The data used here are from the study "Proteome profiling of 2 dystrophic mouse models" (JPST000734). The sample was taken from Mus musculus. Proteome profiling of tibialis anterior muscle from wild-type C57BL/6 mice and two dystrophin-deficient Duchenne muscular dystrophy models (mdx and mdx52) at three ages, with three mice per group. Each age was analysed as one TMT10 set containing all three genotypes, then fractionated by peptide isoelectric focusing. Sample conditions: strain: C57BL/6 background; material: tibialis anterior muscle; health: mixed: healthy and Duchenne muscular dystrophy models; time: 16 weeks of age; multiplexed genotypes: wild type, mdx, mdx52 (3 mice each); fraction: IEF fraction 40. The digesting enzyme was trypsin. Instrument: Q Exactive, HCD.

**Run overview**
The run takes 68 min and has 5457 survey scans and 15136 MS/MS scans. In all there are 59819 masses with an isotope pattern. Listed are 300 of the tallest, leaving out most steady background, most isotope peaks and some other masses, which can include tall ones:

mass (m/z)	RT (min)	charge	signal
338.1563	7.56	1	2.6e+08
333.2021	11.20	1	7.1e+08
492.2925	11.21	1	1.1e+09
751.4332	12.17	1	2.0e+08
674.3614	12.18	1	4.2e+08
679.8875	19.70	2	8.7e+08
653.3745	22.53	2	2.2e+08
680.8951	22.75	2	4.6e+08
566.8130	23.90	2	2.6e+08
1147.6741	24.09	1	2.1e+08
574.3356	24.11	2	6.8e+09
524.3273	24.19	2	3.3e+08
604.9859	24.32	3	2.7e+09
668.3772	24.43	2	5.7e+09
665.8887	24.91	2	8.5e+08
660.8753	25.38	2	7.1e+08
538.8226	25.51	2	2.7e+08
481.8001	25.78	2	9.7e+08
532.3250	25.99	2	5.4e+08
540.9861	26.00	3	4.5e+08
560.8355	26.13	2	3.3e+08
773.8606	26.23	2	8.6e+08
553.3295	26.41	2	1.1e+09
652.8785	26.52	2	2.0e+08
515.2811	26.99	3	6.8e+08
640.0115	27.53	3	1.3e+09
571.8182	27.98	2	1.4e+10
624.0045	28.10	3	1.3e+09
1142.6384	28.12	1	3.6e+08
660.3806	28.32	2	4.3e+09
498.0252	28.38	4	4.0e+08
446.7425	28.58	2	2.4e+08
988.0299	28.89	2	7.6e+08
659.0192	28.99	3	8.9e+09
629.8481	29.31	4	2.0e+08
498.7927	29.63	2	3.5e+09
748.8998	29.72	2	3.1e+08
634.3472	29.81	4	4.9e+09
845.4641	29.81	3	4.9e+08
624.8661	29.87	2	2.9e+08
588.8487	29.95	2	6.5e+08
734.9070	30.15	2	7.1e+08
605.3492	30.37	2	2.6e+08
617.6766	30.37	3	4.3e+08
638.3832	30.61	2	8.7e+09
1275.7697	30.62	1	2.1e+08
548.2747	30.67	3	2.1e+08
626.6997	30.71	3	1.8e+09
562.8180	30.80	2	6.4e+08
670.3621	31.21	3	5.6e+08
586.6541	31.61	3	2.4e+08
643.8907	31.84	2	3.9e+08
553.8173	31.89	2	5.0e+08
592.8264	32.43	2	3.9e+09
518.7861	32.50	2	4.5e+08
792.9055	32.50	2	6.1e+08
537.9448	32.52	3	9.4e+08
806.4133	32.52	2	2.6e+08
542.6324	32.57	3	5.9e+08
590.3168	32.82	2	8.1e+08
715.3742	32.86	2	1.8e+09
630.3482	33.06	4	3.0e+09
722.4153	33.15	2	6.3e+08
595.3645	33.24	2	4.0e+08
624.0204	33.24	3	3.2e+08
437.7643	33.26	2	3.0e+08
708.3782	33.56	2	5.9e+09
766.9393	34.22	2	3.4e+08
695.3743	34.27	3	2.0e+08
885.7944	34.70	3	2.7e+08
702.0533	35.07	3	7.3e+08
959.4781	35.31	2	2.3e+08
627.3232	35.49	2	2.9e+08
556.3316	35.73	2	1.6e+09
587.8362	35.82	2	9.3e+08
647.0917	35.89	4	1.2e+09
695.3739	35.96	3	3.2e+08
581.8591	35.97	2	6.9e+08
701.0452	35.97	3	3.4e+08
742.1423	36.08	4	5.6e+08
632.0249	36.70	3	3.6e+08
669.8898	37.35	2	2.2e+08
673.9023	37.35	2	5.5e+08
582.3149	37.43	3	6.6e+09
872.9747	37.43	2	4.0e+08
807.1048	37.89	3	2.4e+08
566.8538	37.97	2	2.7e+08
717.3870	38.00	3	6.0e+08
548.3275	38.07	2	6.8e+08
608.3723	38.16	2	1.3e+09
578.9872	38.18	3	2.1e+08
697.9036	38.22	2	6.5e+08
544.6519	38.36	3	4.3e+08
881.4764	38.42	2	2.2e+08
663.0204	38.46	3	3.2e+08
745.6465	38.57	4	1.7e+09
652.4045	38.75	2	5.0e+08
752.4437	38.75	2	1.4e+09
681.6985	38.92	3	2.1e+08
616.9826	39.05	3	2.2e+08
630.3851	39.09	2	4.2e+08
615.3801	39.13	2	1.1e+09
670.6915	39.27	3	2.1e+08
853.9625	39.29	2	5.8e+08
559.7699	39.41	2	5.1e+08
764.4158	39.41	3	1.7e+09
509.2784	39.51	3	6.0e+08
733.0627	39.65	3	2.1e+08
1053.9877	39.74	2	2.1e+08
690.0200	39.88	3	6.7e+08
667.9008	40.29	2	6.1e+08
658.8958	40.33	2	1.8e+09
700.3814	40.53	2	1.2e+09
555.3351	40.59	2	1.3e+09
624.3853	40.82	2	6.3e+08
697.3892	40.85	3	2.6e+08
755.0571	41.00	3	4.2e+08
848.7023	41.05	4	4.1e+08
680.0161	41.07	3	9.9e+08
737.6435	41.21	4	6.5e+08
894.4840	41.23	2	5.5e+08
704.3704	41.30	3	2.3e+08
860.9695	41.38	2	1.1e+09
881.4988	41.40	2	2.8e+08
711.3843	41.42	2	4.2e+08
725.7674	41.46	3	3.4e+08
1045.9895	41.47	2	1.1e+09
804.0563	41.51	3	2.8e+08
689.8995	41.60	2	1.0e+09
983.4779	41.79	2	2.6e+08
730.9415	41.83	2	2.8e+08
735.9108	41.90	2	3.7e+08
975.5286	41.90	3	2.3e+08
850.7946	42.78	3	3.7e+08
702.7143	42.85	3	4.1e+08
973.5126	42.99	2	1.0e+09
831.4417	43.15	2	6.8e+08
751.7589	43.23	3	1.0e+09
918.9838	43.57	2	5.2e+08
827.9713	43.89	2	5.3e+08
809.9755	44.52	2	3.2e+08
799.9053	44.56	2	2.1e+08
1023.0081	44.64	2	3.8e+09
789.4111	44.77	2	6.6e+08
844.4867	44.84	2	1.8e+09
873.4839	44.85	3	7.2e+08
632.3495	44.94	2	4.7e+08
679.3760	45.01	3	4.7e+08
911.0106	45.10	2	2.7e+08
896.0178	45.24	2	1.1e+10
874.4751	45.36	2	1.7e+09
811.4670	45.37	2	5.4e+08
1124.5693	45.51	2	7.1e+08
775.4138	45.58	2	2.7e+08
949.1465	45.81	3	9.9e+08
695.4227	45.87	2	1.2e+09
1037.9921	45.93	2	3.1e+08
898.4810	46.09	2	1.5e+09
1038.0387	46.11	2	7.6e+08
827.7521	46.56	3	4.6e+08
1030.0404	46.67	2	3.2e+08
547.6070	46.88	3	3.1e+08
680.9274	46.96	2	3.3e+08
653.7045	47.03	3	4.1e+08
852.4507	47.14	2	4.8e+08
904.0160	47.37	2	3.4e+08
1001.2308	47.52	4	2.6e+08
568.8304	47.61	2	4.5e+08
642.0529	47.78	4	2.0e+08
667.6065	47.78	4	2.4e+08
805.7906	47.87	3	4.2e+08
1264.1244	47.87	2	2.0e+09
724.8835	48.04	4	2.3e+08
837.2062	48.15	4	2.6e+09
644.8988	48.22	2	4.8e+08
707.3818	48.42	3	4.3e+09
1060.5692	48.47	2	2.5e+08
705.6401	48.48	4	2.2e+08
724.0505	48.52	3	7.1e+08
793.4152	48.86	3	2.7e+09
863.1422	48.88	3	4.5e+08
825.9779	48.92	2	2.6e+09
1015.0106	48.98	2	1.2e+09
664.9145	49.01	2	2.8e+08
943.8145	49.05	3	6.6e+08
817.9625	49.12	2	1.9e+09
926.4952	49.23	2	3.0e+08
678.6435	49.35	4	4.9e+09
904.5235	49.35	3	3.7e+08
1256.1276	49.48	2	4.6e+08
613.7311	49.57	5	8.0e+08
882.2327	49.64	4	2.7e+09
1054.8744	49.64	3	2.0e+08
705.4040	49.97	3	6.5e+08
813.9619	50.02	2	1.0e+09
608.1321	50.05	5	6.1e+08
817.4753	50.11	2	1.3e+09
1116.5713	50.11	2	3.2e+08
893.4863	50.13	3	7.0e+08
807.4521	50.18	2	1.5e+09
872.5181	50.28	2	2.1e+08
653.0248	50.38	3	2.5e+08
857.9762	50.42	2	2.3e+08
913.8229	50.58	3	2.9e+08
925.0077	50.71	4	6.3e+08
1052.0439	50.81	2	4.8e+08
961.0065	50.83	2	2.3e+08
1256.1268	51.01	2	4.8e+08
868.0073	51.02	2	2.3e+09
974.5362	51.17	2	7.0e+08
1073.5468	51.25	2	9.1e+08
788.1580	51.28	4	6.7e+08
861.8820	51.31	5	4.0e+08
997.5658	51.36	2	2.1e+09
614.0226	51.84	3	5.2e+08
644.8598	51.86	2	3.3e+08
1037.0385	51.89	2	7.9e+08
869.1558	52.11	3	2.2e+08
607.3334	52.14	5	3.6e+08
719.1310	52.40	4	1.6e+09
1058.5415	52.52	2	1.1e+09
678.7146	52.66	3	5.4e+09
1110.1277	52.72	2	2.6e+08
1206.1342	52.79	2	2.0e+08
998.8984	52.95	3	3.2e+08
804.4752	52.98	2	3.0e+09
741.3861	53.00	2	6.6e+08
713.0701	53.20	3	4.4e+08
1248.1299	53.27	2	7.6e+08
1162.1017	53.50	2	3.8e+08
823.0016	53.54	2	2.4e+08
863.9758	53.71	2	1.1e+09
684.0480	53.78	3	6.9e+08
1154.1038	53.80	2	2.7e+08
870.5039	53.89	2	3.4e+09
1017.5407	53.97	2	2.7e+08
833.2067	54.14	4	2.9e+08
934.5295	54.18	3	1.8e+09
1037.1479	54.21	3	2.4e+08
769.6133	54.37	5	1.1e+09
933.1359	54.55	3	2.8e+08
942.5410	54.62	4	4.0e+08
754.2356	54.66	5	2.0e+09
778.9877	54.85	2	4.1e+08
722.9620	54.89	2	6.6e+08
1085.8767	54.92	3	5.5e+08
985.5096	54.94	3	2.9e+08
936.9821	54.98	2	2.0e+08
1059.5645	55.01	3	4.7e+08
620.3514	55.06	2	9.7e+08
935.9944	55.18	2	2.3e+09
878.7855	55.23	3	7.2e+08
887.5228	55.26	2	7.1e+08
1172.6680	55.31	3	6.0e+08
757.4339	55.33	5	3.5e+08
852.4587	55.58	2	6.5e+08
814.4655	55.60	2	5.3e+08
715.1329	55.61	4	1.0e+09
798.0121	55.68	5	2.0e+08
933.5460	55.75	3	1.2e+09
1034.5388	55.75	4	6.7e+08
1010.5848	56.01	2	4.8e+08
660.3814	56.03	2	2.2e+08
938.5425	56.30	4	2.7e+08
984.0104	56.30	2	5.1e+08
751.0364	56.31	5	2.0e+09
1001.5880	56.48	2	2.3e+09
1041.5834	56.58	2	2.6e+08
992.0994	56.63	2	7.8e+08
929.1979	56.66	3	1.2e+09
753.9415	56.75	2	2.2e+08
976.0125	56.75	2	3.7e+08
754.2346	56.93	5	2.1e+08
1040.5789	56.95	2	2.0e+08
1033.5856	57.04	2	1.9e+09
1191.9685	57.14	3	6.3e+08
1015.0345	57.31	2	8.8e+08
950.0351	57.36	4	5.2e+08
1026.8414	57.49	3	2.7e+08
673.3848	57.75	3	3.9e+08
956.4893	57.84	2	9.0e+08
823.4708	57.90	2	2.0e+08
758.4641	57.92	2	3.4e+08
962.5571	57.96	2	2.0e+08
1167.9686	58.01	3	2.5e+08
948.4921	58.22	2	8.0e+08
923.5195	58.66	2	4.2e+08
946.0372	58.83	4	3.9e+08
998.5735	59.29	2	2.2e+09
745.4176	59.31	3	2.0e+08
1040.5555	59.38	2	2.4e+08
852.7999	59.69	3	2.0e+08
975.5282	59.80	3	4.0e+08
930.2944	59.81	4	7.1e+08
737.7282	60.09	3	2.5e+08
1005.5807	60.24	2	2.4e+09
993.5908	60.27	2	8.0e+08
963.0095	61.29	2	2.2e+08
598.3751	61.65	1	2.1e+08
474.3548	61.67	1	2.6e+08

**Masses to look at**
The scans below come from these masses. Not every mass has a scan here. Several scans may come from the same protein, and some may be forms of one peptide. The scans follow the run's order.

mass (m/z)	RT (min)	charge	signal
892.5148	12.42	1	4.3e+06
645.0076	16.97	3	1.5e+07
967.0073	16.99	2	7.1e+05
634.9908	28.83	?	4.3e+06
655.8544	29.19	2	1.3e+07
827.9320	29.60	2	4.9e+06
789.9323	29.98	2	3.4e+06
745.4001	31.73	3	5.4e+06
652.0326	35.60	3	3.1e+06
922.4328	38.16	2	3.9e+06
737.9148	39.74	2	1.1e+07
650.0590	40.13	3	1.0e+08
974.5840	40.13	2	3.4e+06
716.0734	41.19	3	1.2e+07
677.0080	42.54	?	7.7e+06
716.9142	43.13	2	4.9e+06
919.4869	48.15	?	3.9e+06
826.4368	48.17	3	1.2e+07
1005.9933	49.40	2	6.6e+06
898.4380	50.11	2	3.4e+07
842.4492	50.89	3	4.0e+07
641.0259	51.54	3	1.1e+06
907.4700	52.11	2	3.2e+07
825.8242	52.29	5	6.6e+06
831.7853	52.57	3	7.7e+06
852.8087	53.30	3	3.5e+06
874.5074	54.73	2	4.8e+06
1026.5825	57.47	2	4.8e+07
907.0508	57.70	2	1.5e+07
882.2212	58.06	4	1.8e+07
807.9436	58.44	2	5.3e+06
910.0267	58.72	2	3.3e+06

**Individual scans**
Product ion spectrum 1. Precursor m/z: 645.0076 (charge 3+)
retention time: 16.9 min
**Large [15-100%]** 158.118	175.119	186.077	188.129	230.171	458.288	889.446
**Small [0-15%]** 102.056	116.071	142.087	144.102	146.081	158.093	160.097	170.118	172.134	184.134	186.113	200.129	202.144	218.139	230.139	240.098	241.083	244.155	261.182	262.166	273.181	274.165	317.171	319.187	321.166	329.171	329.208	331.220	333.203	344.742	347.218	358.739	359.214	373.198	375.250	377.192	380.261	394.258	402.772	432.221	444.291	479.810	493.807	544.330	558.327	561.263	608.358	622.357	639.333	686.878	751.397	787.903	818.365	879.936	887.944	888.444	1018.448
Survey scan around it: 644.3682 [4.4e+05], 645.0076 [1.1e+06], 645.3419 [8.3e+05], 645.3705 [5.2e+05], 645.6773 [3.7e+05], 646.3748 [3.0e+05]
Peak assignments:
- 175.119: y1 +R
- 432.221: y3 +QE
- 561.263: y4 +E
- 818.365: y6 +QE
- 1018.448: y8 +AE
- 787.903: y11(2+) +K(+229.16)AQ
- 359.214: b1 +(+229.16)-E
- 358.739: b2(2+) +K(+229.16)
- 394.258: b3(2+) +A
- 458.288: b4(2+) +Q
- 493.807: b5(2+) +A
- 558.327: b6(2+) +E
- 622.357: b7(2+) +Q
- 686.878: b8(2+) +E
- 751.397: b9(2+) +E
- 158.093: y1-NH3
- 331.220: a1
- 639.333: precursor-NH3(3+)
- 102.056: imm. E
- 230.171: tag ion
Potential peptides:
* (+229.16)-EK(+229.16)AQAEQEEQER [0.99]
From: MAP7 domain-containing protein 1 (Map7d1, A2AJI0)

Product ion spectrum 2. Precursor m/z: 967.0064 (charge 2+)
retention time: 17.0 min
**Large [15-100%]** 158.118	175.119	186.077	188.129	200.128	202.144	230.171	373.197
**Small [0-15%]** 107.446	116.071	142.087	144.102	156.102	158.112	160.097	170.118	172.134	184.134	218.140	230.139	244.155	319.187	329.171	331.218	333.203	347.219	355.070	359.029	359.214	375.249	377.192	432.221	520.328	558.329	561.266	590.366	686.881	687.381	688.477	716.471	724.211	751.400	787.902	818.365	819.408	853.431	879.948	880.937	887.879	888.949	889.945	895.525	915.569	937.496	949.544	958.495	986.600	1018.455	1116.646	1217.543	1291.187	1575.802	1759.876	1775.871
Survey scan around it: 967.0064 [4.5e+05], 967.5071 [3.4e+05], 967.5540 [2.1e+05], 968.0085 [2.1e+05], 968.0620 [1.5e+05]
Same neutral mass as scan 1, at another charge and at about the same time. Recurring here: scan 1's b8(2+), b9(2+), y1, y3, y4, y6, y8 and y11(2+).
Peak assignments:
- 175.119: y1 +R
- 432.221: y3 +QE
- 561.266: y4 +E
- 818.365: y6 +QE
- 1018.455: y8 +AE
- 1217.543: y10 +AQ
- 787.902: y11(2+) +K(+229.16)
- 359.214: b1 +(+229.16)-E
- 716.471: b2 +K(+229.16)
- 915.569: b4 +AQ
- 986.600: b5 +A
- 558.329: b6(2+) +E
- 686.881: b8(2+) +QE
- 751.400: b9(2+) +E
- 879.948: b11(2+) +QE
- 331.218: a1
- 688.477: a2
- 958.495: precursor-NH3(2+)
- 230.171: tag ion
- 687.381: b8(2+) M+1
Potential peptides:
* (+229.16)-EK(+229.16)AQAEQEEQER [0.99]
From: MAP7 domain-containing protein 1 (Map7d1, A2AJI0)

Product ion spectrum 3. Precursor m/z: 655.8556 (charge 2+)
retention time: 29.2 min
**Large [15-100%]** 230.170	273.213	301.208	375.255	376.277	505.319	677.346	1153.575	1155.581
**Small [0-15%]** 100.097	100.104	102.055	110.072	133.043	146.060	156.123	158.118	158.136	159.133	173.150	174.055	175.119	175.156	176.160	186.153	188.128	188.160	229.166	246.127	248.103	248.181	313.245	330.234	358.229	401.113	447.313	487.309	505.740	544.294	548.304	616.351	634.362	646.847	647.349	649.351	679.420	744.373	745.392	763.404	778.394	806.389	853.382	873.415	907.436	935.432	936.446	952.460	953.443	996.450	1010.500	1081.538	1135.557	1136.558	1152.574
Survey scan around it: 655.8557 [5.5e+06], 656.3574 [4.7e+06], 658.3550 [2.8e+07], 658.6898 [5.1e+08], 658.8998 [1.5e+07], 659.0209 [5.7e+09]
Peak assignments:
- 376.277: y1 +K(+229.16)
- 505.319: y2 +E
- 634.362: y3 +E
- 763.404: y4 +E
- 1010.500: y6 +GW(+3.99)
- 301.208: b1 +(+229.16)-A
- 358.229: b2 +G
- 548.304: b3 +W(+3.99)
- 677.346: b4 +E
- 806.389: b5 +E
- 935.432: b6 +E
- 487.309: y2-H2O
- 616.351: y3-H2O
- 745.392: y4-H2O
- 936.446: y5-NH3
- 273.213: a1
- 330.234: a2
- 649.351: a4
- 778.394: a5
- 907.436: a6
- 646.847: precursor-H2O(2+)
- 248.103: internal GW(+3.99)
- 102.055: imm. E
- 230.170: tag ion
- 647.349: precursor-H2O(2+) M+1
Potential peptides:
* (+229.16)-AGW(+3.99)EEEK(+229.16) [0.90]
From: Nebulin (Neb, A0A571BF58)

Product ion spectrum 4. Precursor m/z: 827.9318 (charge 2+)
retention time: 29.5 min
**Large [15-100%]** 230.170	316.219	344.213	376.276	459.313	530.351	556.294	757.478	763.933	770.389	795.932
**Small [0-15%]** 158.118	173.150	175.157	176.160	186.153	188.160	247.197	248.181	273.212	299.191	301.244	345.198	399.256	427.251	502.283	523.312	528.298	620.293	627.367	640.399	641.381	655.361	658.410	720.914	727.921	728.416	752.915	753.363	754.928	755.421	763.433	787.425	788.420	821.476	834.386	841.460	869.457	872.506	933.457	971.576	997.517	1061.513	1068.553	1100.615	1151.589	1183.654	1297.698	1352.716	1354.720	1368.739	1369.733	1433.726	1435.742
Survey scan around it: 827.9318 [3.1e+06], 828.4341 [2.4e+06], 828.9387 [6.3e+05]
Peak assignments:
- 376.276: y1 +K(+229.16)
- 523.312: y2 +M(+15.99)
- 821.476: y5 +VQA
- 344.213: b1 +(+229.16)-N
- 620.293: b3 +M(+15.99)E
- 834.386: b5 +VD
- 933.457: b6 +V
- 1061.513: b7 +Q
- 459.313: y2-CH4SO
- 530.351: y3-CH4SO
- 658.410: y4-CH4SO
- 757.478: y5-CH4SO
- 872.506: y6-CH4SO
- 971.576: y7-CH4SO
- 1100.615: y8-CH4SO
- 427.251: b2-CH4SO
- 556.294: b3-CH4SO
- 655.361: b4-CH4SO
- 770.389: b5-CH4SO
- 869.457: b6-CH4SO
- 997.517: b7-CH4SO
- 1068.553: b8-CH4SO
- 316.219: a1
- 795.932: precursor-CH4SO(2+)
- 230.170: tag ion
Potential peptides:
* (+229.16)-NM(+15.99)EVDVQAM(+15.99)K(+229.16) [0.90]
From: Sphingosine-1-phosphate lyase 1 (Sgpl1, Q8R0X7)

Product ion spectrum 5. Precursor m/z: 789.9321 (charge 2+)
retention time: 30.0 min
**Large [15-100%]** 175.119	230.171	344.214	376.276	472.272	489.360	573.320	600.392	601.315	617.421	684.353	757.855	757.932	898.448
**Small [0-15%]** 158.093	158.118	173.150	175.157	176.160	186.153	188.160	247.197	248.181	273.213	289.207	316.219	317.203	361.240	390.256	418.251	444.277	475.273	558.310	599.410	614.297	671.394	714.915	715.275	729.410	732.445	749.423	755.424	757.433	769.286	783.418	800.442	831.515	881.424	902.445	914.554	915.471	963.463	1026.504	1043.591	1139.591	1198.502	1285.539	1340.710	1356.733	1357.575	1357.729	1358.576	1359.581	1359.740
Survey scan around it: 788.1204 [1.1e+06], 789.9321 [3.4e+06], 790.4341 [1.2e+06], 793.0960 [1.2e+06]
Peak assignments:
- 376.276: y1 +K(+229.16)
- 489.360: y2 +I
- 617.421: y3 +Q
- 732.445: y4 +N(+0.98)
- 831.515: y5 +V
- 344.214: b1 +(+229.16)-N
- 472.272: b2 +Q
- 601.315: b3 +E
- 599.410: y3-H2O
- 600.392: y3-NH3
- 914.554: y6-CH4SO
- 1043.591: y7-CH4SO
- 684.353: b4-CH4SO
- 783.418: b5-CH4SO
- 898.448: b6-CH4SO
- 1026.504: b7-CH4SO
- 1139.591: b8-CH4SO
- 316.219: a1
- 444.277: a2
- 573.320: a3
- 757.932: precursor-CH4SO(2+)
- 230.171: tag ion
Potential peptides:
* (+229.16)-NQEM(+15.99)VN(+0.98)QIK(+229.16) [0.99]
From: Nebulin (Neb, A0A571BF58)

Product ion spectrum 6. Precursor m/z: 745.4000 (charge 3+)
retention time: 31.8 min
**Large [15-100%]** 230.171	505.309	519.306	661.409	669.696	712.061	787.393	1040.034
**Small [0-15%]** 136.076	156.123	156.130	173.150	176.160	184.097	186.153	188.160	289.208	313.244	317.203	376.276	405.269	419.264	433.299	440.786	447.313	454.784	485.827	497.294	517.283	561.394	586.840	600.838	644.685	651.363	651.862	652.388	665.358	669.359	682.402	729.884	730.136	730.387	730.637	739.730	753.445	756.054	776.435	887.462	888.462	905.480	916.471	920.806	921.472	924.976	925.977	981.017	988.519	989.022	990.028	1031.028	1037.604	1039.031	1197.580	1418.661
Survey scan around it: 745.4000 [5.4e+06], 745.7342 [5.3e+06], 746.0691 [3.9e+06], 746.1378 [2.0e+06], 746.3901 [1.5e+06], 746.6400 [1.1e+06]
Peak assignments:
- 376.276: y1 +K(+229.16)
- 433.299: y2 +G
- 661.409: y3 +K(+100.02)
- 776.435: y4 +D
- 905.480: y5 +E
- 1197.580: y7 +YE
- 317.203: b1 +(+229.16)-S
- 419.264: b3(2+) +YK(+229.16)
- 454.784: b4(2+) +A
- 1037.604: b5 +E
- 519.306: b5(2+)
- 600.838: b6(2+) +Y
- 665.358: b7(2+) +E
- 729.884: b8(2+) +E
- 787.393: b9(2+) +D
- 887.462: y5-H2O
- 289.208: a1
- 739.730: precursor-NH3(3+)
- 136.076: imm. Y
- 230.171: tag ion
Potential peptides:
* (+229.16)-SYK(+229.16)AEYEEDK(+100.02)GK(+229.16) [0.90]
From: Nebulin (Neb, A0A571BF58)

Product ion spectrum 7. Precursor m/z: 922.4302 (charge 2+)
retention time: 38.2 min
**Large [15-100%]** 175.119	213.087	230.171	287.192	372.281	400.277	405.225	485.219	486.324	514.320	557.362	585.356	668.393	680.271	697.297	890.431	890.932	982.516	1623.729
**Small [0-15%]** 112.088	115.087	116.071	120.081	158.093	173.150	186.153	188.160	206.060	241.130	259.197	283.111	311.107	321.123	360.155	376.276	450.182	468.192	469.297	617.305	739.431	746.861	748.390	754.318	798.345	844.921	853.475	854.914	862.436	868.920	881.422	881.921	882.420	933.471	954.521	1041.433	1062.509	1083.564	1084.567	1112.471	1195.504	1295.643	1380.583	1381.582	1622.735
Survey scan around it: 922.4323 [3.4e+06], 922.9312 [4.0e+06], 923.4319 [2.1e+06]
Peak assignments:
- 175.119: y1 +R
- 485.219: y3 +FM(+31.99)
- 697.297: y5 +PD
- 798.345: y6 +T
- 1041.433: y8 +NE
- 1112.471: y9 +A
- 287.192: b1 +(+229.16)-G
- 400.277: b2 +L
- 514.320: b3 +N
- 585.356: b4 +A
- 158.093: y1-NH3
- 321.123: y2-NH3
- 468.192: y3-NH3
- 680.271: y5-NH3
- 1195.504: y10-CH4SO
- 1380.583: y12-CH4SO
- 668.393: b5-CH4SO
- 739.431: b6-CH4SO
- 853.475: b7-CH4SO
- 982.516: b8-CH4SO
- 1083.564: b9-CH4SO
- 1295.643: b11-CH4SO
- 259.197: a1
- 372.281: a2
- 486.324: a3
- 557.362: a4
- 890.431: precursor-CH4SO(2+)
- 213.087: internal PD
- 283.111: internal FM(+31.99)-CO
- 311.107: internal FM(+31.99)
- 360.155: internal PDF
- 112.088: imm. R-NH3
- 120.081: imm. F
- 230.171: tag ion
- 890.932: precursor-CH4SO(2+) M+1
- 1084.567: b9-CH4SO M+1
- 1381.582: y12-CH4SO M+1
Potential peptides:
* (+229.16)-GLNAM(+15.99)ANETPDFM(+31.99)R [0.90]
From: Nebulin (Neb, A0A571BF58)

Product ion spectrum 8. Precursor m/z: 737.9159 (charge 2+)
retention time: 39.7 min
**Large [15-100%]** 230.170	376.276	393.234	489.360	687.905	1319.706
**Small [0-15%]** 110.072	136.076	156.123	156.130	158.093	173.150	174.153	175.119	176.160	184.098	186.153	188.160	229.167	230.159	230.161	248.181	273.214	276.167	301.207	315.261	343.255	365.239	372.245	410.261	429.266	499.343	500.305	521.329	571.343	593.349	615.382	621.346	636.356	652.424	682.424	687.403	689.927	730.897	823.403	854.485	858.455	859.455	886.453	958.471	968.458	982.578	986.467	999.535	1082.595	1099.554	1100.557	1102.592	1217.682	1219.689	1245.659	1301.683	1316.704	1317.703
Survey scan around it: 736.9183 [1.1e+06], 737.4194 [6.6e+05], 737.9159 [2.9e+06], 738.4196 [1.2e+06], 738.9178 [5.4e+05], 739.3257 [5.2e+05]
Peak assignments:
- 376.276: y1 +K(+229.16)
- 489.360: y2 +L
- 652.424: y3 +Y
- 854.485: y5 +DS
- 1082.595: y6 +K(+100.02)
- 393.234: b1 +(+229.16)-Y
- 621.346: b2 +K(+100.02)
- 823.403: b4 +DS
- 986.467: b5 +Y
- 1099.554: b6 +L
- 968.458: b5-H2O
- 365.239: a1
- 593.349: a2
- 958.471: a5
- 136.076: imm. Y
- 230.170: tag ion
- 1100.557: b6 M+1
Potential peptides:
* (+229.16)-YK(+100.02)DSYLK(+229.16) [0.90]
From: Nebulin (Neb, A0A571BF58)

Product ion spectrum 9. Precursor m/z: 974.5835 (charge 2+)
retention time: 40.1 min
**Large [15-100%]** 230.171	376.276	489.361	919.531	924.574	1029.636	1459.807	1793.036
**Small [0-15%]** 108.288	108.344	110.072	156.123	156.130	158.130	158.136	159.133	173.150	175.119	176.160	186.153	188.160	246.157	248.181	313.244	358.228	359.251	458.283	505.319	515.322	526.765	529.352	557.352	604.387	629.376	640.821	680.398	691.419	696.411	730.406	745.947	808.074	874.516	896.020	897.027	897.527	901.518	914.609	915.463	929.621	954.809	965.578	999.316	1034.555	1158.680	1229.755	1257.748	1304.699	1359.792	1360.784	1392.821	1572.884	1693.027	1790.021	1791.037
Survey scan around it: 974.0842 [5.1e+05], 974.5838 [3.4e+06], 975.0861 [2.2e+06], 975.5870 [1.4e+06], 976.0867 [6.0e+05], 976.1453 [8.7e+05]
Peak assignments:
- 376.276: y1 +K(+229.16)
- 489.361: y2 +L
- 604.387: y3 +D
- 691.419: y4 +S
- 919.531: y6 +EV
- 1034.555: y7 +D
- 696.411: y8(2+) +K(+229.16)
- 745.947: y9(2+) +V
- 458.283: b1 +(+229.16)-K(+100.02)
- 557.352: b2 +V
- 914.609: b3 +K(+229.16)
- 1029.636: b4 +D
- 1158.680: b5 +E
- 1257.748: b6 +V
- 629.376: b6(2+)
- 1459.807: b8 +SD
- 730.406: b8(2+)
- 1572.884: b9 +L
- 359.251: y1-NH3
- 901.518: y6-H2O
- 529.352: a2
- 1229.755: a6
- 965.578: precursor-H2O(2+)
- 230.171: tag ion
Potential peptides:
* (+229.16)-K(+100.02)VK(+229.16)DEVSDLK(+229.16) [0.90]
From: Nebulin (Neb, A0A571BF58)

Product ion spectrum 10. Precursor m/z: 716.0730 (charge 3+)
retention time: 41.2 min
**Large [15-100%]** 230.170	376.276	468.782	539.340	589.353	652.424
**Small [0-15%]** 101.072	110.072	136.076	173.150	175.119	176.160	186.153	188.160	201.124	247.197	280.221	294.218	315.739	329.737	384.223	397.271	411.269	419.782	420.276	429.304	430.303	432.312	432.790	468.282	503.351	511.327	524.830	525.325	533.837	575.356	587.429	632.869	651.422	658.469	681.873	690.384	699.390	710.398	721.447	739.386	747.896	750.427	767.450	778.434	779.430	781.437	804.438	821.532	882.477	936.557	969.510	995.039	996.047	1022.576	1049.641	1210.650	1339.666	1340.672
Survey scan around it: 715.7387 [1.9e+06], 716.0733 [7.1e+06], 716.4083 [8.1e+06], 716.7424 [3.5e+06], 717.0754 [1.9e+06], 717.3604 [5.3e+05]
Peak assignments:
- 376.276: y1 +K(+229.16)
- 539.340: y2 +Y
- 652.424: y3 +L
- 767.450: y4 +N(+0.98)
- 882.477: y5 +D
- 969.510: y6 +S
- 1210.650: y8 +LQ
- 587.429: b1 +(+229.16)-K(+229.16)
- 294.218: b1(2+)
- 658.469: b2 +A
- 329.737: b2(2+)
- 821.532: b3 +Y
- 411.269: b3(2+)
- 936.557: b4 +D
- 468.782: b4(2+)
- 1049.641: b5 +L
- 525.325: b5(2+)
- 589.353: b6(2+) +Q
- 632.869: b7(2+) +S
- 690.384: b8(2+) +D
- 747.896: b9(2+) +N(+0.98)
- 804.438: b10(2+) +L
- 750.427: y4-NH3
- 681.873: b8-NH3(2+)
- 739.386: b9-NH3(2+)
- 710.398: precursor-NH3(3+)
- 101.072: imm. Q
- 136.076: imm. Y
- 230.170: tag ion
Potential peptides:
* (+229.16)-K(+229.16)AYDLQSDN(+0.98)LYK(+229.16) [0.99]
From: Nebulin (Neb, A0A571BF58)

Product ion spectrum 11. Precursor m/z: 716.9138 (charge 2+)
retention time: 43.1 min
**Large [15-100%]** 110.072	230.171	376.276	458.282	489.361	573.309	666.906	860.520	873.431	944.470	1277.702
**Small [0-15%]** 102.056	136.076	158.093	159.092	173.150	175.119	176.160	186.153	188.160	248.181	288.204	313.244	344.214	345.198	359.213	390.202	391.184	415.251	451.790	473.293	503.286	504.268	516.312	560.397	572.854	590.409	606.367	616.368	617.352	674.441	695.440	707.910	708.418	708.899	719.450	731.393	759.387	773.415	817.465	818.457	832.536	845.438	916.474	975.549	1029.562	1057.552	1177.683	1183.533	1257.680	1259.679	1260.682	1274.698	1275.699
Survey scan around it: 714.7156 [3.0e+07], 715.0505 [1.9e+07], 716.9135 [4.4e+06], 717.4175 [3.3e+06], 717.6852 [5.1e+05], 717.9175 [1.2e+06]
Peak assignments:
- 376.276: y1 +K(+229.16)
- 489.361: y2 +I
- 560.397: y3 +A
- 674.441: y4 +N
- 860.520: y5 +W
- 975.549: y6 +D
- 458.282: b1 +(+229.16)-K(+100.02)
- 573.309: b2 +D
- 759.387: b3 +W
- 873.431: b4 +N
- 944.470: b5 +A
- 1057.552: b6 +I
- 731.393: a3
- 845.438: a4
- 916.474: a5
- 1029.562: a6
- 707.910: precursor-H2O(2+)
- 159.092: imm. W
- 230.171: tag ion
- 708.418: precursor-H2O(2+) M+1
Potential peptides:
* (+229.16)-K(+100.02)DWNAIK(+229.16) [0.90]
From: Nebulin (Neb, A0A571BF58)

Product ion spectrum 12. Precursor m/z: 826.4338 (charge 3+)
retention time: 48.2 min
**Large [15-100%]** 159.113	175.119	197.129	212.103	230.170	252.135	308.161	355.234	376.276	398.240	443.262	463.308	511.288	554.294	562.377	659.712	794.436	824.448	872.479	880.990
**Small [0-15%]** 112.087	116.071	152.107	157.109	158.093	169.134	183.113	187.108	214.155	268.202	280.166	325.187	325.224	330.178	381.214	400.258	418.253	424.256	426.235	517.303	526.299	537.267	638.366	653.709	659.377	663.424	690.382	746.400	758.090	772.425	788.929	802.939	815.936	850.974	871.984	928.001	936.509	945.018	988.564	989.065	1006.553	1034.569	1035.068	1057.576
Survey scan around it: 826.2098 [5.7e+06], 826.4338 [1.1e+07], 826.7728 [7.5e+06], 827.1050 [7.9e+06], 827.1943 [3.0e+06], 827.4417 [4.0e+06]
Peak assignments: no ion series assigned
Potential peptides: not identified

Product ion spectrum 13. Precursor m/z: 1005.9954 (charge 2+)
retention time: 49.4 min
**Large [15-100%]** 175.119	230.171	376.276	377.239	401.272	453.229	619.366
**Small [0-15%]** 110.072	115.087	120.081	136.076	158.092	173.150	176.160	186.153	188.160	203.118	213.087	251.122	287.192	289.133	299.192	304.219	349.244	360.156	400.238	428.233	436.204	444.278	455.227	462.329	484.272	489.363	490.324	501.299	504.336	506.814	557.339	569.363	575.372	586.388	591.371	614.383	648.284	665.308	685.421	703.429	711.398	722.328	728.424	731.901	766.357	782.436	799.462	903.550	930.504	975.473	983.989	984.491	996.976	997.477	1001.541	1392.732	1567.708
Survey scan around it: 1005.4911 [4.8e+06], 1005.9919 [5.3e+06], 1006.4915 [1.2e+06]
Peak assignments:
- 175.119: y1 +R
- 453.229: y3 +FM
- 665.308: y5 +PD
- 766.357: y6 +T
- 287.192: b1 +(+229.16)-G
- 728.424: b5
- 799.462: b6 +A
- 930.504: b7 +M
- 1001.541: b8 +A
- 158.092: y1-NH3
- 289.133: y2-NH3
- 436.204: y3-NH3
- 648.284: y5-NH3
- 711.398: b5-NH3
- 782.436: b6-NH3
- 996.976: precursor-NH3(2+)
- 360.156: internal PDF
- 120.081: imm. F
- 230.171: tag ion
- 997.477: precursor-NH3(2+) M+1
Potential peptides:
* (+229.16)-GRGLN(+0.98)AMANETPDFMR picked at isotope +1 [0.70]
From: Nebulin (Neb, A0A571BF58), if the peptide is right

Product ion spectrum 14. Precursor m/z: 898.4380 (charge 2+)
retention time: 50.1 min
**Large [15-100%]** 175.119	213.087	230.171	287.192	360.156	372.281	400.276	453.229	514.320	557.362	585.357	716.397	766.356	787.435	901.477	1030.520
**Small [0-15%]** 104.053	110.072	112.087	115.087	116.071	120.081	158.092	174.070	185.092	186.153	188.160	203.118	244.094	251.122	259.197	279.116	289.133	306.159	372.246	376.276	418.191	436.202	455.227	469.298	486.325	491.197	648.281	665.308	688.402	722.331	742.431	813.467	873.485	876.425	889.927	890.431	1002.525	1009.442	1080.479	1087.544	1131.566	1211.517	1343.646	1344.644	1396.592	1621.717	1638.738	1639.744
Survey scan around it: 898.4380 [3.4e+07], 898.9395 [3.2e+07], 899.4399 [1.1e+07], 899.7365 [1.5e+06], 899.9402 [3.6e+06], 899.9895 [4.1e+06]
Compared with scan 7, the neutral mass is about 47.98 Da lighter. Shared peaks include scan 7's b1, b2, b3, b4 and y1.
Peak assignments:
- 175.119: y1 +R
- 306.159: y2 +M
- 453.229: y3 +F
- 665.308: y5 +PD
- 766.356: y6 +T
- 1009.442: y8 +NE
- 1080.479: y9 +A
- 1211.517: y10 +M
- 1396.592: y12 +NA
- 287.192: b1 +(+229.16)-G
- 400.276: b2 +L
- 514.320: b3 +N
- 585.357: b4 +A
- 716.397: b5 +M
- 787.435: b6 +A
- 901.477: b7 +N
- 1030.520: b8 +E
- 1131.566: b9 +T
- 1343.646: b11 +PD
- 158.092: y1-NH3
- 289.133: y2-NH3
- 436.202: y3-NH3
- 648.281: y5-NH3
- 259.197: a1
- 372.281: a2
- 486.325: a3
- 557.362: a4
- 688.402: a5
- 873.485: a7
- 1002.525: a8
- 889.927: precursor-NH3(2+)
- 185.092: internal PD-CO
- 213.087: internal PD
- 244.094: internal NE
- 251.122: internal FM-CO
- 279.116: internal FM
- 360.156: internal PDF
- 491.197: internal PDFM
- 104.053: imm. M
- 112.087: imm. R-NH3
- 120.081: imm. F
- 230.171: tag ion
- 890.431: precursor-NH3(2+) M+1
- 1344.644: b11 M+1
Potential peptides:
* (+229.16)-GLNAMANETPDFMR [0.99]
From: Nebulin (Neb, A0A571BF58)

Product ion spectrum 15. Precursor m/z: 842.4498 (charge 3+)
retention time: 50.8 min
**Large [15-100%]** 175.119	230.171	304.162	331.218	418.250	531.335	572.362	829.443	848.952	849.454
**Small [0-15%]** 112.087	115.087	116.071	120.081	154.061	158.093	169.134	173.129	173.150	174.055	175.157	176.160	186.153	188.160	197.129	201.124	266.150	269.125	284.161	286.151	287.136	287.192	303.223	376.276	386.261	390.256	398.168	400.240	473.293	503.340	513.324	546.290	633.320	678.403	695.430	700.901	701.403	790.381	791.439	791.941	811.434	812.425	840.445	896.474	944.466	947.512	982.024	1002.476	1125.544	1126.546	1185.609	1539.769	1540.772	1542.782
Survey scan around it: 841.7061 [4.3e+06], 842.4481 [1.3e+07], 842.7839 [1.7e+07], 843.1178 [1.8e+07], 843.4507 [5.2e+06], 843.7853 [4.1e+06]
Peak assignments:
- 175.119: y1 +R
- 304.162: y2 +E
- 546.290: y4 +IE
- 633.320: y5 +S
- 829.443: y7 +PV
- 944.466: y8 +D
- 700.901: y10(2+) +VK(+229.16)
- 331.218: b1 +(+229.16)-T
- 418.250: b2 +S
- 531.335: b3 +I
- 678.403: b4 +F
- 896.474: b5 +W(+31.99)
- 1125.544: b7 +ND
- 791.439: b9(2+) +VK(+229.16)
- 848.952: b10(2+) +D
- 158.093: y1-NH3
- 286.151: y2-H2O
- 287.136: y2-NH3
- 811.434: y7-H2O
- 400.240: b2-H2O
- 513.324: b3-H2O
- 840.445: b10-NH3(2+)
- 982.024: b13-NH3(2+)
- 303.223: a1
- 390.256: a2
- 503.340: a3
- 169.134: internal PV-CO
- 173.129: internal SI-CO
- 197.129: internal PV
- 201.124: internal SI
- 266.150: internal PVS-H2O
- 284.161: internal PVS
- 473.293: internal K(+229.16)D
- 572.362: internal DVK(+229.16)
- 112.087: imm. R-NH3
- 120.081: imm. F
- 230.171: tag ion
- 701.403: y10(2+) M+1
- 791.941: b9(2+) M+1
- 849.454: b10(2+) M+1
- 1126.546: b7 M+1
Potential peptides:
* (+229.16)-TSIFW(+31.99)NDVK(+229.16)DPVSIEER [0.90]
From: Eukaryotic translation initiation factor 3 subunit B (Eif3b, Q8JZQ9)

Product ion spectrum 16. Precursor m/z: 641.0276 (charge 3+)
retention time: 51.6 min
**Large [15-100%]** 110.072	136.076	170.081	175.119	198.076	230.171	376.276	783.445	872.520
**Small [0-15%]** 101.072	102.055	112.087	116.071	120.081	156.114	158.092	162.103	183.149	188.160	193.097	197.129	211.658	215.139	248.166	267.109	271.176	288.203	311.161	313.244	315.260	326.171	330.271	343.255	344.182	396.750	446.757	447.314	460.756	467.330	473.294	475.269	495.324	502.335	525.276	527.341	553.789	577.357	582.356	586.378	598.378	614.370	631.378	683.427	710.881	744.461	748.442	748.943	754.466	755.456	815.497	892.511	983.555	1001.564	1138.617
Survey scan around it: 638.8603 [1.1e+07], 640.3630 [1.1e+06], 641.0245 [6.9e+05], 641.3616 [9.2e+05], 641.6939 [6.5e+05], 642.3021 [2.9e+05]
Peak assignments:
- 175.119: y1 +R
- 288.203: y2 +L
- 502.335: y4 +TL
- 631.378: y5 +E
- 744.461: y6 +L
- 815.497: y7 +A
- 872.520: y8 +G
- 1001.564: y9 +E
- 1138.617: y10 +H
- 783.445: b4
- 460.756: b5(2+) +H
- 525.276: b6(2+) +E
- 553.789: b7(2+) +G
- 158.092: y1-NH3
- 271.176: y2-NH3
- 983.555: y9-H2O
- 527.341: a3
- 755.456: a4
- 326.171: internal LET-H2O
- 344.182: internal LET
- 102.055: imm. E
- 110.072: imm. H
- 112.087: imm. R-NH3
- 230.171: tag ion
Potential peptides:
* (+229.16)-PLDK(+100.02)HEGALETLLR [0.90]
From: Programmed cell death 6-interacting protein (Pdcd6ip, Q9WU78)

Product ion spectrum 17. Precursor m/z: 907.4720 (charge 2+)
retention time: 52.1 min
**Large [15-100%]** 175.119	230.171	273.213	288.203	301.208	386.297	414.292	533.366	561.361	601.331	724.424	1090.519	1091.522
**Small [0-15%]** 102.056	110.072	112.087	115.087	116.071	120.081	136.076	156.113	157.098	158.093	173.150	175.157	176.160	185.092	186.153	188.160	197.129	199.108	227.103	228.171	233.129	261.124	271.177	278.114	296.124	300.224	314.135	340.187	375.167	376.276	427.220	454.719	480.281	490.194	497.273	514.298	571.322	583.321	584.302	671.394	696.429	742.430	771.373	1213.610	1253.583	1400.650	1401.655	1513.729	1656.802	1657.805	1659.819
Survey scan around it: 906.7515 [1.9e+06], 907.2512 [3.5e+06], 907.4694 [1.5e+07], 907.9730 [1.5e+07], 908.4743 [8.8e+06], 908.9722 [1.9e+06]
Peak assignments:
- 175.119: y1 +R
- 288.203: y2 +L
- 514.298: y4 +PE
- 601.331: y5 +S
- 1090.519: y9
- 1253.583: y10 +Y
- 1400.650: y11 +F
- 1513.729: y12 +L
- 301.208: b1 +(+229.16)-A
- 414.292: b2 +L
- 561.361: b3 +F
- 724.424: b4 +Y
- 1213.610: b8
- 158.093: y1-NH3
- 271.177: y2-NH3
- 497.273: y4-NH3
- 583.321: y5-H2O
- 584.302: y5-NH3
- 273.213: a1
- 386.297: a2
- 533.366: a3
- 696.429: a4
- 157.098: internal SP-CO
- 185.092: internal SP
- 199.108: internal PE-CO
- 227.103: internal PE
- 233.129: internal YP-CO
- 261.124: internal YP
- 278.114: internal YN
- 296.124: internal SPE-H2O
- 314.135: internal SPE
- 340.187: internal PEL
- 375.167: internal PYN
- 427.220: internal SPEL
- 490.194: internal PYND
- 102.056: imm. E
- 112.087: imm. R-NH3
- 120.081: imm. F
- 136.076: imm. Y
- 230.171: tag ion
- 1091.522: y9 M+1
- 1401.655: y11 M+1
Potential peptides:
* (+229.16)-ALFYPYNDSPELR [0.99]
From: Nebulin (Neb, A0A571BF58)

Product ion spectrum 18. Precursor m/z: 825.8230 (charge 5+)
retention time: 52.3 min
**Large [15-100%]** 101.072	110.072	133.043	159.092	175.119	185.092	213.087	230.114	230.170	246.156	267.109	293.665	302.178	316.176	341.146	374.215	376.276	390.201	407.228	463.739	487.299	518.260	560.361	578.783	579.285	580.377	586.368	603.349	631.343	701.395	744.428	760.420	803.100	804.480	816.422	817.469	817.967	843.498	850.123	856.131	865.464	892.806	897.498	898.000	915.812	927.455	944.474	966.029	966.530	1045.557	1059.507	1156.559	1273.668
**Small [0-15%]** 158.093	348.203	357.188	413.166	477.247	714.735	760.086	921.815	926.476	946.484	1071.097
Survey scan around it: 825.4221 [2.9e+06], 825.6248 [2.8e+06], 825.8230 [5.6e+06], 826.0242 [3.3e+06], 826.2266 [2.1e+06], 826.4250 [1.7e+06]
Peak assignments:
- 175.119: y1 +R
- 246.156: y2 +A
- 374.215: y3 +Q
- 487.299: y4 +I
- 586.368: y5 +V
- 701.395: y6 +D
- 816.422: y7 +N(+0.98)
- 944.474: y8 +Q
- 1059.507: y9 +D
- 1156.559: y10 +P
- 578.783: y10(2+)
- 390.201: b1 +(+229.16)-C(+57.02)
- 518.260: b2 +Q
- 631.343: b3 +I
- 744.428: b4 +L
- 843.498: b5 +V
- 1045.557: b7 +SD
- 1273.668: b9 +ID
- 897.498: b11(2+) +YK(+229.16)
- 966.029: b12(2+) +H
- 1071.097: b14(2+) +PL
- 760.086: b15(3+) +H
- 803.100: b16(3+) +E
- 158.093: y1-NH3
- 357.188: y3-NH3
- 926.476: y8-H2O
- 927.455: y8-NH3
- 463.739: y8-H2O(2+)
- 603.349: a3
- 185.092: internal PD-CO
- 213.087: internal PD
- 267.109: internal HE
- 341.146: internal PDQ
- 348.203: internal HPL
- 477.247: internal PLHE
- 101.072: imm. Q
- 110.072: imm. H
- 133.043: imm. C(cam)
- 159.092: imm. W
- 230.170: tag ion
- 579.285: y10(2+) M+1
- 760.420: b15(3+) M+1
- 898.000: b11(2+) M+1
- 966.530: b12(2+) M+1
Potential peptides:
* (+229.16)-C(+57.02)QILVSDIDYK(+229.16)HPLHEWTC(+57.02)LPDQN(+0.98)DVIQAR picked at isotope +2 [0.90]
From: Nebulin (Neb, A0A571BF58)

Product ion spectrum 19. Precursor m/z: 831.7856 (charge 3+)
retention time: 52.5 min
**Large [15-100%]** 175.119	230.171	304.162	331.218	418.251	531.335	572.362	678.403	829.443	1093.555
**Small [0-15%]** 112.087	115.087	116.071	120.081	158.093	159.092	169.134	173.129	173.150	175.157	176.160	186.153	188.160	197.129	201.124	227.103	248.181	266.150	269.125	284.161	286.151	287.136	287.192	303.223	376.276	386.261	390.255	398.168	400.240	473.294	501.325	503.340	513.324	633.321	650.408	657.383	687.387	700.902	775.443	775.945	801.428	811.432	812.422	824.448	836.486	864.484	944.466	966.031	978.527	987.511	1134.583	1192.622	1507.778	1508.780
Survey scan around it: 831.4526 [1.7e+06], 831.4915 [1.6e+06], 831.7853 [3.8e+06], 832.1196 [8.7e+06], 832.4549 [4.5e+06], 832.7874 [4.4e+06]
Relative to scan 15, the neutral mass is about 31.99 Da lighter. The peaks in common include that scan's b3, b4, y1, y2, y5, y7, y8 and y10(2+). Shifted by that mass, divided by the ion's charge: scan 15's b5 to 864.484, b7 to 1093.555, b9(2+) to 775.443.
Peak assignments:
- 175.119: y1 +R
- 304.162: y2 +E
- 633.321: y5 +SIE
- 829.443: y7 +PV
- 944.466: y8 +D
- 700.902: y10(2+) +VK(+229.16)
- 331.218: b1 +(+229.16)-T
- 418.251: b2 +S
- 531.335: b3 +I
- 678.403: b4 +F
- 864.484: b5 +W
- 978.527: b6 +N
- 1093.555: b7 +D
- 1192.622: b8 +V
- 775.443: b9(2+) +K(+229.16)
- 158.093: y1-NH3
- 286.151: y2-H2O
- 287.136: y2-NH3
- 811.432: y7-H2O
- 812.422: y7-NH3
- 400.240: b2-H2O
- 513.324: b3-H2O
- 824.448: b10-NH3(2+)
- 303.223: a1
- 390.255: a2
- 503.340: a3
- 650.408: a4
- 836.486: a5
- 169.134: internal PV-CO
- 173.129: internal SI-CO
- 197.129: internal PV
- 201.124: internal SI
- 266.150: internal PVS-H2O
- 284.161: internal PVS
- 473.294: internal K(+229.16)D
- 572.362: internal DVK(+229.16)
- 687.387: internal DVK(+229.16)D
- 112.087: imm. R-NH3
- 120.081: imm. F
- 159.092: imm. W
- 230.171: tag ion
- 775.945: b9(2+) M+1
Potential peptides:
* (+229.16)-TSIFWNDVK(+229.16)DPVSIEER [0.99]
From: Eukaryotic translation initiation factor 3 subunit B (Eif3b, Q8JZQ9)

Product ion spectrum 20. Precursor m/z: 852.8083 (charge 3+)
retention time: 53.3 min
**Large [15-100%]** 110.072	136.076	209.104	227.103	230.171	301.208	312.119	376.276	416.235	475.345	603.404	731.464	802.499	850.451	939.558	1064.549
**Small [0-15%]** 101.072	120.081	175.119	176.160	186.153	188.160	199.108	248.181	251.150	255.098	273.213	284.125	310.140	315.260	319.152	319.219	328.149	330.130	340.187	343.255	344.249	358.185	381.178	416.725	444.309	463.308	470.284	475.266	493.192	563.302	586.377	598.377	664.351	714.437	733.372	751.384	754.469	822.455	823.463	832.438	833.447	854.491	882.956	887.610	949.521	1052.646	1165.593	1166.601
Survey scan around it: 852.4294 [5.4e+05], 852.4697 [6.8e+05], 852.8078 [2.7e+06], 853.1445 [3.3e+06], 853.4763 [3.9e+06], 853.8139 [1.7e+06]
Peak assignments:
- 376.276: y1 +K(+229.16)
- 475.345: y2 +V
- 603.404: y3 +Q
- 731.464: y4 +Q
- 802.499: y5 +A
- 939.558: y6 +H
- 470.284: y6(2+)
- 1052.646: y7 +I
- 301.208: b1 +(+229.16)-A
- 416.235: b2 +N(+0.98)
- 563.302: b3 +F
- 664.351: b4 +T
- 751.384: b5 +S
- 850.451: b6 +V
- 949.521: b7 +V
- 1064.549: b8 +D
- 1165.593: b9 +T
- 586.377: y3-NH3
- 714.437: y4-NH3
- 733.372: b5-H2O
- 832.438: b6-H2O
- 273.213: a1
- 822.455: a6
- 199.108: internal TP
- 209.104: internal HA
- 227.103: internal PE
- 251.150: internal IH
- 310.140: internal TPE-H2O
- 328.149: internal TPE
- 340.187: internal PEI
- 101.072: imm. Q
- 110.072: imm. H
- 120.081: imm. F
- 230.171: tag ion
- 1166.601: b9 M+1
Potential peptides:
* (+229.16)-AN(+0.98)FTSVVDTPEIIHAQQVK(+229.16) [0.99]
From: Nebulin (Neb, A0A571BF58)

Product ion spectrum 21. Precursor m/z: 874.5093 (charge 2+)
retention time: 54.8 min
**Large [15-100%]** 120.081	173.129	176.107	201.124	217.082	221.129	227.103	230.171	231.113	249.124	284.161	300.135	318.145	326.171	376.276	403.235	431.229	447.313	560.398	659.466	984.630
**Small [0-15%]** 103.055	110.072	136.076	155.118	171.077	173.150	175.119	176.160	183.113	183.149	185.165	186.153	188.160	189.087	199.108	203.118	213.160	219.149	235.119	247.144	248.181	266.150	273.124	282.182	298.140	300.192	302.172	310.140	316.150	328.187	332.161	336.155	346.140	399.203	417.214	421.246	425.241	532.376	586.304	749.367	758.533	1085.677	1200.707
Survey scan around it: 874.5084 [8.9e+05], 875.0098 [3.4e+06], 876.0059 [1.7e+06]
Peak assignments:
- 376.276: y1 +K(+229.16)
- 447.313: y2 +A
- 560.398: y3 +L
- 659.466: y4 +V
- 758.533: y5 +V
- 984.630: y7 +PE
- 1085.677: y8 +T
- 1200.707: y9 +D
- 249.124: b2 +FT
- 336.155: b3 +S
- 231.113: b2-H2O
- 318.145: b3-H2O
- 431.229: b4-H2O
- 221.129: a2
- 171.077: internal TS-H2O
- 173.129: internal SI-CO
- 183.113: internal SI-H2O
- 185.165: internal IV-CO
- 189.087: internal TS
- 199.108: internal TP
- 201.124: internal SI
- 213.160: internal IV
- 217.082: internal DT
- 227.103: internal PE
- 282.182: internal SIV-H2O
- 284.161: internal TSI-H2O
- 298.140: internal VDT-H2O
- 300.192: internal SIV
- 302.172: internal TSI
- 316.150: internal VDT
- 326.171: internal PEV
- 328.187: internal IVD
- 425.241: internal PEVV
- 120.081: imm. F
- 230.171: tag ion
Potential peptides:
* FTSIVDTPEVVLAK(+229.16) [0.98]
From: Nebulin (Neb, A0A571BF58)

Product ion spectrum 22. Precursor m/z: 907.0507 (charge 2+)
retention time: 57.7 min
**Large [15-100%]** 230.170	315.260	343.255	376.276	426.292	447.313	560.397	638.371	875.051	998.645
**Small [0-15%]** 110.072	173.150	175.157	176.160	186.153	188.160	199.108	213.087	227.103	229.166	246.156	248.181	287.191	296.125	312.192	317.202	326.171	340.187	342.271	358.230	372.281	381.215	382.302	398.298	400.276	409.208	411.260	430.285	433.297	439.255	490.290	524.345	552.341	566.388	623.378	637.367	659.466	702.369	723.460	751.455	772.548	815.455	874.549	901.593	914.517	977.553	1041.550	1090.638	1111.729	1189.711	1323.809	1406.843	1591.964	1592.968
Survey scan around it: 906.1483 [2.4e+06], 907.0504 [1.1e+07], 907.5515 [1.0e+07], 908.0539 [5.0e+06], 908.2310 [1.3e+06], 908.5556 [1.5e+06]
Peak assignments:
- 376.276: y1 +K(+229.16)
- 447.313: y2 +A
- 560.397: y3 +L
- 659.466: y4 +V
- 772.548: y5 +I
- 901.593: y6 +E
- 998.645: y7 +P
- 1111.729: y8 +I
- 1323.809: y10 +PD
- 343.255: b1 +(+229.16)-I
- 490.290: b2 +M(+15.99)
- 702.369: b4 +PD
- 815.455: b5 +I
- 1041.550: b7 +PE
- 430.285: y2-NH3
- 1406.843: y11-CH4SO
- 426.292: b2-CH4SO
- 638.371: b4-CH4SO
- 751.455: b5-CH4SO
- 977.553: b7-CH4SO
- 1090.638: b8-CH4SO
- 1189.711: b9-CH4SO
- 315.260: a1
- 875.051: precursor-CH4SO(2+)
- 199.108: internal PE-CO
- 213.087: internal PD
- 227.103: internal PE
- 326.171: internal PDI
- 340.187: internal IPE
- 439.255: internal PEIV
- 552.341: internal PEIVL
- 623.378: internal PEIVLA
- 230.170: tag ion
Potential peptides:
* (+229.16)-IM(+15.99)PDIPEIVLAK(+229.16) [0.99]
From: Nebulin (Neb, A0A571BF58)

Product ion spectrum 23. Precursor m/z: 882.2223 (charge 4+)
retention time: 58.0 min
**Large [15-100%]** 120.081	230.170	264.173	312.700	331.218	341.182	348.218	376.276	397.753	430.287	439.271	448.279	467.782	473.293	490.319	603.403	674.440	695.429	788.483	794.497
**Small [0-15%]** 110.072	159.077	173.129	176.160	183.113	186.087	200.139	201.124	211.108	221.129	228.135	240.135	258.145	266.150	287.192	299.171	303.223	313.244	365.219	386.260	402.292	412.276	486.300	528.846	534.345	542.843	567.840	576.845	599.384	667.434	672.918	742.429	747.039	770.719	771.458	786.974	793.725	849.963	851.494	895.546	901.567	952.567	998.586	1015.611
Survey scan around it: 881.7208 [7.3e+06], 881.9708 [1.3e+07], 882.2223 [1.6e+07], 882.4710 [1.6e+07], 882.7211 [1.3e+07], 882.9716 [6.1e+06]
Peak assignments:
- 376.276: y1 +K(+229.16)
- 576.845: y8(2+)
- 287.192: b1 +(+229.16)-G
- 695.429: b5
- 794.497: b6 +V
- 895.546: b7 +T
- 567.840: y8-H2O(2+)
- 667.434: a5
- 110.072: imm. H
- 230.170: tag ion
Potential peptides:
* (+229.16)-GTPLPVTPEMERVK(+100.02)HN(+0.98)QENISSVLYK(+229.16) [0.15]
* (+229.16)-GTPLPVTPEMERVK(+100.02)HNQEN(+0.98)ISSVLYK(+229.16) [0.15]
From: Nebulin (Neb, A0A571BF58), if the peptide is right

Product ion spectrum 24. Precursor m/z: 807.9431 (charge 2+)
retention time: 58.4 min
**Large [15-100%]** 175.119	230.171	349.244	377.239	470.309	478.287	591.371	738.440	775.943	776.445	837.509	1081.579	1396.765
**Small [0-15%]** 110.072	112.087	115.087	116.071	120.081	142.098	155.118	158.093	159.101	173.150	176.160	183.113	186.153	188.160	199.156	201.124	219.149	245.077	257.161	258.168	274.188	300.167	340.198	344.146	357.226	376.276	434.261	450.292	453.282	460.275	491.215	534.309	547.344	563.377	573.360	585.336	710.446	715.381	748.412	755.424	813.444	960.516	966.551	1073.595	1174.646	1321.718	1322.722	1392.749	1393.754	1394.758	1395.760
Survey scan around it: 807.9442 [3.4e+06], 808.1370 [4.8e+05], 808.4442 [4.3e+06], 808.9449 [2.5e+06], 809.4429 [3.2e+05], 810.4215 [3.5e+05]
Peak assignments:
- 175.119: y1 +R
- 274.188: y2 +V
- 534.309: y4 +IM(+15.99)
- 377.239: b1 +(+229.16)-F
- 478.287: b2 +T
- 591.371: b3 +I
- 738.440: b4 +F
- 837.509: b5 +V
- 966.551: b6 +E
- 1081.579: b7 +D
- 158.093: y1-NH3
- 257.161: y2-NH3
- 357.226: y3-CH4SO
- 470.309: y4-CH4SO
- 585.336: y5-CH4SO
- 813.444: y7-CH4SO
- 960.516: y8-CH4SO
- 1073.595: y9-CH4SO
- 1174.646: y10-CH4SO
- 460.275: b2-H2O
- 573.360: b3-H2O
- 349.244: a1
- 450.292: a2
- 563.377: a3
- 710.446: a4
- 775.943: precursor-CH4SO(2+)
- 344.146: internal VED
- 491.215: internal FVED
- 112.087: imm. R-NH3
- 120.081: imm. F
- 230.171: tag ion
- 776.445: precursor-CH4SO(2+) M+1
Potential peptides:
* (+229.16)-FTIFVEDIM(+15.99)VR [0.99]
From: Chloride channel protein 1 (Clcn1, Q64347)

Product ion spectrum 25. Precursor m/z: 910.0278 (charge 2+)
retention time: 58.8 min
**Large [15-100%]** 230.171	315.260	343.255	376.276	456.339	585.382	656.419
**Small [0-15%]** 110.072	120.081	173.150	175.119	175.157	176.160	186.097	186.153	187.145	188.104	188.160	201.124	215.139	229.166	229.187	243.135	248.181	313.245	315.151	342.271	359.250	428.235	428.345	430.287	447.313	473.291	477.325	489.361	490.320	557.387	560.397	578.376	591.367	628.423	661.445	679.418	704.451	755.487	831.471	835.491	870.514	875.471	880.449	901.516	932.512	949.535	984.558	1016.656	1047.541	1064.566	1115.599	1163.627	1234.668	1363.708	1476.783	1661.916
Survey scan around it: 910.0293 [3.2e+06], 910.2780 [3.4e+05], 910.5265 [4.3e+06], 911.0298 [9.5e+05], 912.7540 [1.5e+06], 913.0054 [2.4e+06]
Peak assignments:
- 376.276: y1 +K(+229.16)
- 490.320: y2 +N
- 591.367: y3 +T
- 704.451: y4 +L
- 835.491: y5 +M
- 949.535: y6 +N
- 1064.566: y7 +D
- 1163.627: y8 +V
- 1234.668: y9 +A
- 1363.708: y10 +E
- 1476.783: y11 +I
- 343.255: b1 +(+229.16)-L
- 456.339: b2 +I
- 585.382: b3 +E
- 656.419: b4 +A
- 755.487: b5 +V
- 870.514: b6 +D
- 984.558: b7 +N
- 1115.599: b8 +M
- 359.250: y1-NH3
- 473.291: y2-NH3
- 932.512: y6-NH3
- 1047.541: y7-NH3
- 315.260: a1
- 428.345: a2
- 557.387: a3
- 628.423: a4
- 901.516: precursor-NH3(2+)
- 187.145: internal LT-CO
- 215.139: internal LT
- 243.135: internal IE
- 230.171: tag ion
Potential peptides:
* (+229.16)-LIEAVDNMLTNK(+229.16) [0.99]
From: EH domain-containing protein 4 (Ehd4, Q9EQP2)

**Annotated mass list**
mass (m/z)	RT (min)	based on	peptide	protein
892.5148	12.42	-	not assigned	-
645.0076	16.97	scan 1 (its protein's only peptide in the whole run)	(+229.16)-EK(+229.16)AQAEQEEQER	Map7d1 (rests on one peptide)
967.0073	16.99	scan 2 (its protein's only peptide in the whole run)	(+229.16)-EK(+229.16)AQAEQEEQER	Map7d1 (rests on one peptide)
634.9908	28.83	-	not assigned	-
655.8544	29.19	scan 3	(+229.16)-AGW(+3.99)EEEK(+229.16)	Neb
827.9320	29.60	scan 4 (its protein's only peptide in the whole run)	(+229.16)-NM(+15.99)EVDVQAM(+15.99)K(+229.16)	Sgpl1 (rests on one peptide)
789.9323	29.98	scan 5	(+229.16)-NQEM(+15.99)VN(+0.98)QIK(+229.16)	Neb
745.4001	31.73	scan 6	(+229.16)-SYK(+229.16)AEYEEDK(+100.02)GK(+229.16)	Neb
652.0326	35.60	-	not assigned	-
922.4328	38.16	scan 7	(+229.16)-GLNAM(+15.99)ANETPDFM(+31.99)R	Neb
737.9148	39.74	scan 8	(+229.16)-YK(+100.02)DSYLK(+229.16)	Neb
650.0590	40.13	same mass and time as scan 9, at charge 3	(+229.16)-K(+100.02)VK(+229.16)DEVSDLK(+229.16)	Neb
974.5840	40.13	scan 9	(+229.16)-K(+100.02)VK(+229.16)DEVSDLK(+229.16)	Neb
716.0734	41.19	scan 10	(+229.16)-K(+229.16)AYDLQSDN(+0.98)LYK(+229.16)	Neb
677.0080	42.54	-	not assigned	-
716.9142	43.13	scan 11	(+229.16)-K(+100.02)DWNAIK(+229.16)	Neb
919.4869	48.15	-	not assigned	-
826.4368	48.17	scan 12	not assigned	-
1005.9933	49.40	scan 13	(+229.16)-GRGLN(+0.98)AMANETPDFMR picked at isotope +1 (uncertain)	Neb, if the peptide is right
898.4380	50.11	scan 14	(+229.16)-GLNAMANETPDFMR	Neb
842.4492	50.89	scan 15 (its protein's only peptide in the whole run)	(+229.16)-TSIFW(+31.99)NDVK(+229.16)DPVSIEER	Eif3b (rests on one peptide)
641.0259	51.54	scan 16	(+229.16)-PLDK(+100.02)HEGALETLLR	Pdcd6ip
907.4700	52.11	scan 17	(+229.16)-ALFYPYNDSPELR	Neb
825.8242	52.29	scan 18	(+229.16)-C(+57.02)QILVSDIDYK(+229.16)HPLHEWTC(+57.02)LPDQN(+0.98)DVIQAR picked at isotope +2	Neb
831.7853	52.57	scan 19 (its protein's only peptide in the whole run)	(+229.16)-TSIFWNDVK(+229.16)DPVSIEER	Eif3b (rests on one peptide)
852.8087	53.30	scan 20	(+229.16)-AN(+0.98)FTSVVDTPEIIHAQQVK(+229.16)	Neb
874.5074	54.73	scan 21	FTSIVDTPEVVLAK(+229.16)	Neb
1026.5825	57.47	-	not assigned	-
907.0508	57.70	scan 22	(+229.16)-IM(+15.99)PDIPEIVLAK(+229.16)	Neb
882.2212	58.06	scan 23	(+229.16)-GTPLPVTPEMERVK(+100.02)HN(+0.98)QENISSVLYK(+229.16) (only a guess)	Neb, if the peptide is right
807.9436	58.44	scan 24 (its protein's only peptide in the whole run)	(+229.16)-FTIFVEDIM(+15.99)VR	Clcn1 (rests on one peptide)
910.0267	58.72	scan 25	(+229.16)-LIEAVDNMLTNK(+229.16)	Ehd4

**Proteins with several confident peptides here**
- Scans 3, 5, 6, 7, 8, 9, 10, 11, 14, 17, 18, 20, 21 and 22: 13 peptides of Nebulin (Neb, A0A571BF58). These scans cover residues 211-223, 417-423, 699-710, 1781-1787, 2001-2012, 3612-3623, 3825-3854, 4152-4165, 4906-4912, 5104-5112, 6261-6270, 6782-6795 and 6817-6835 of its 7523 residues. Scans 13 and 23 may belong here too.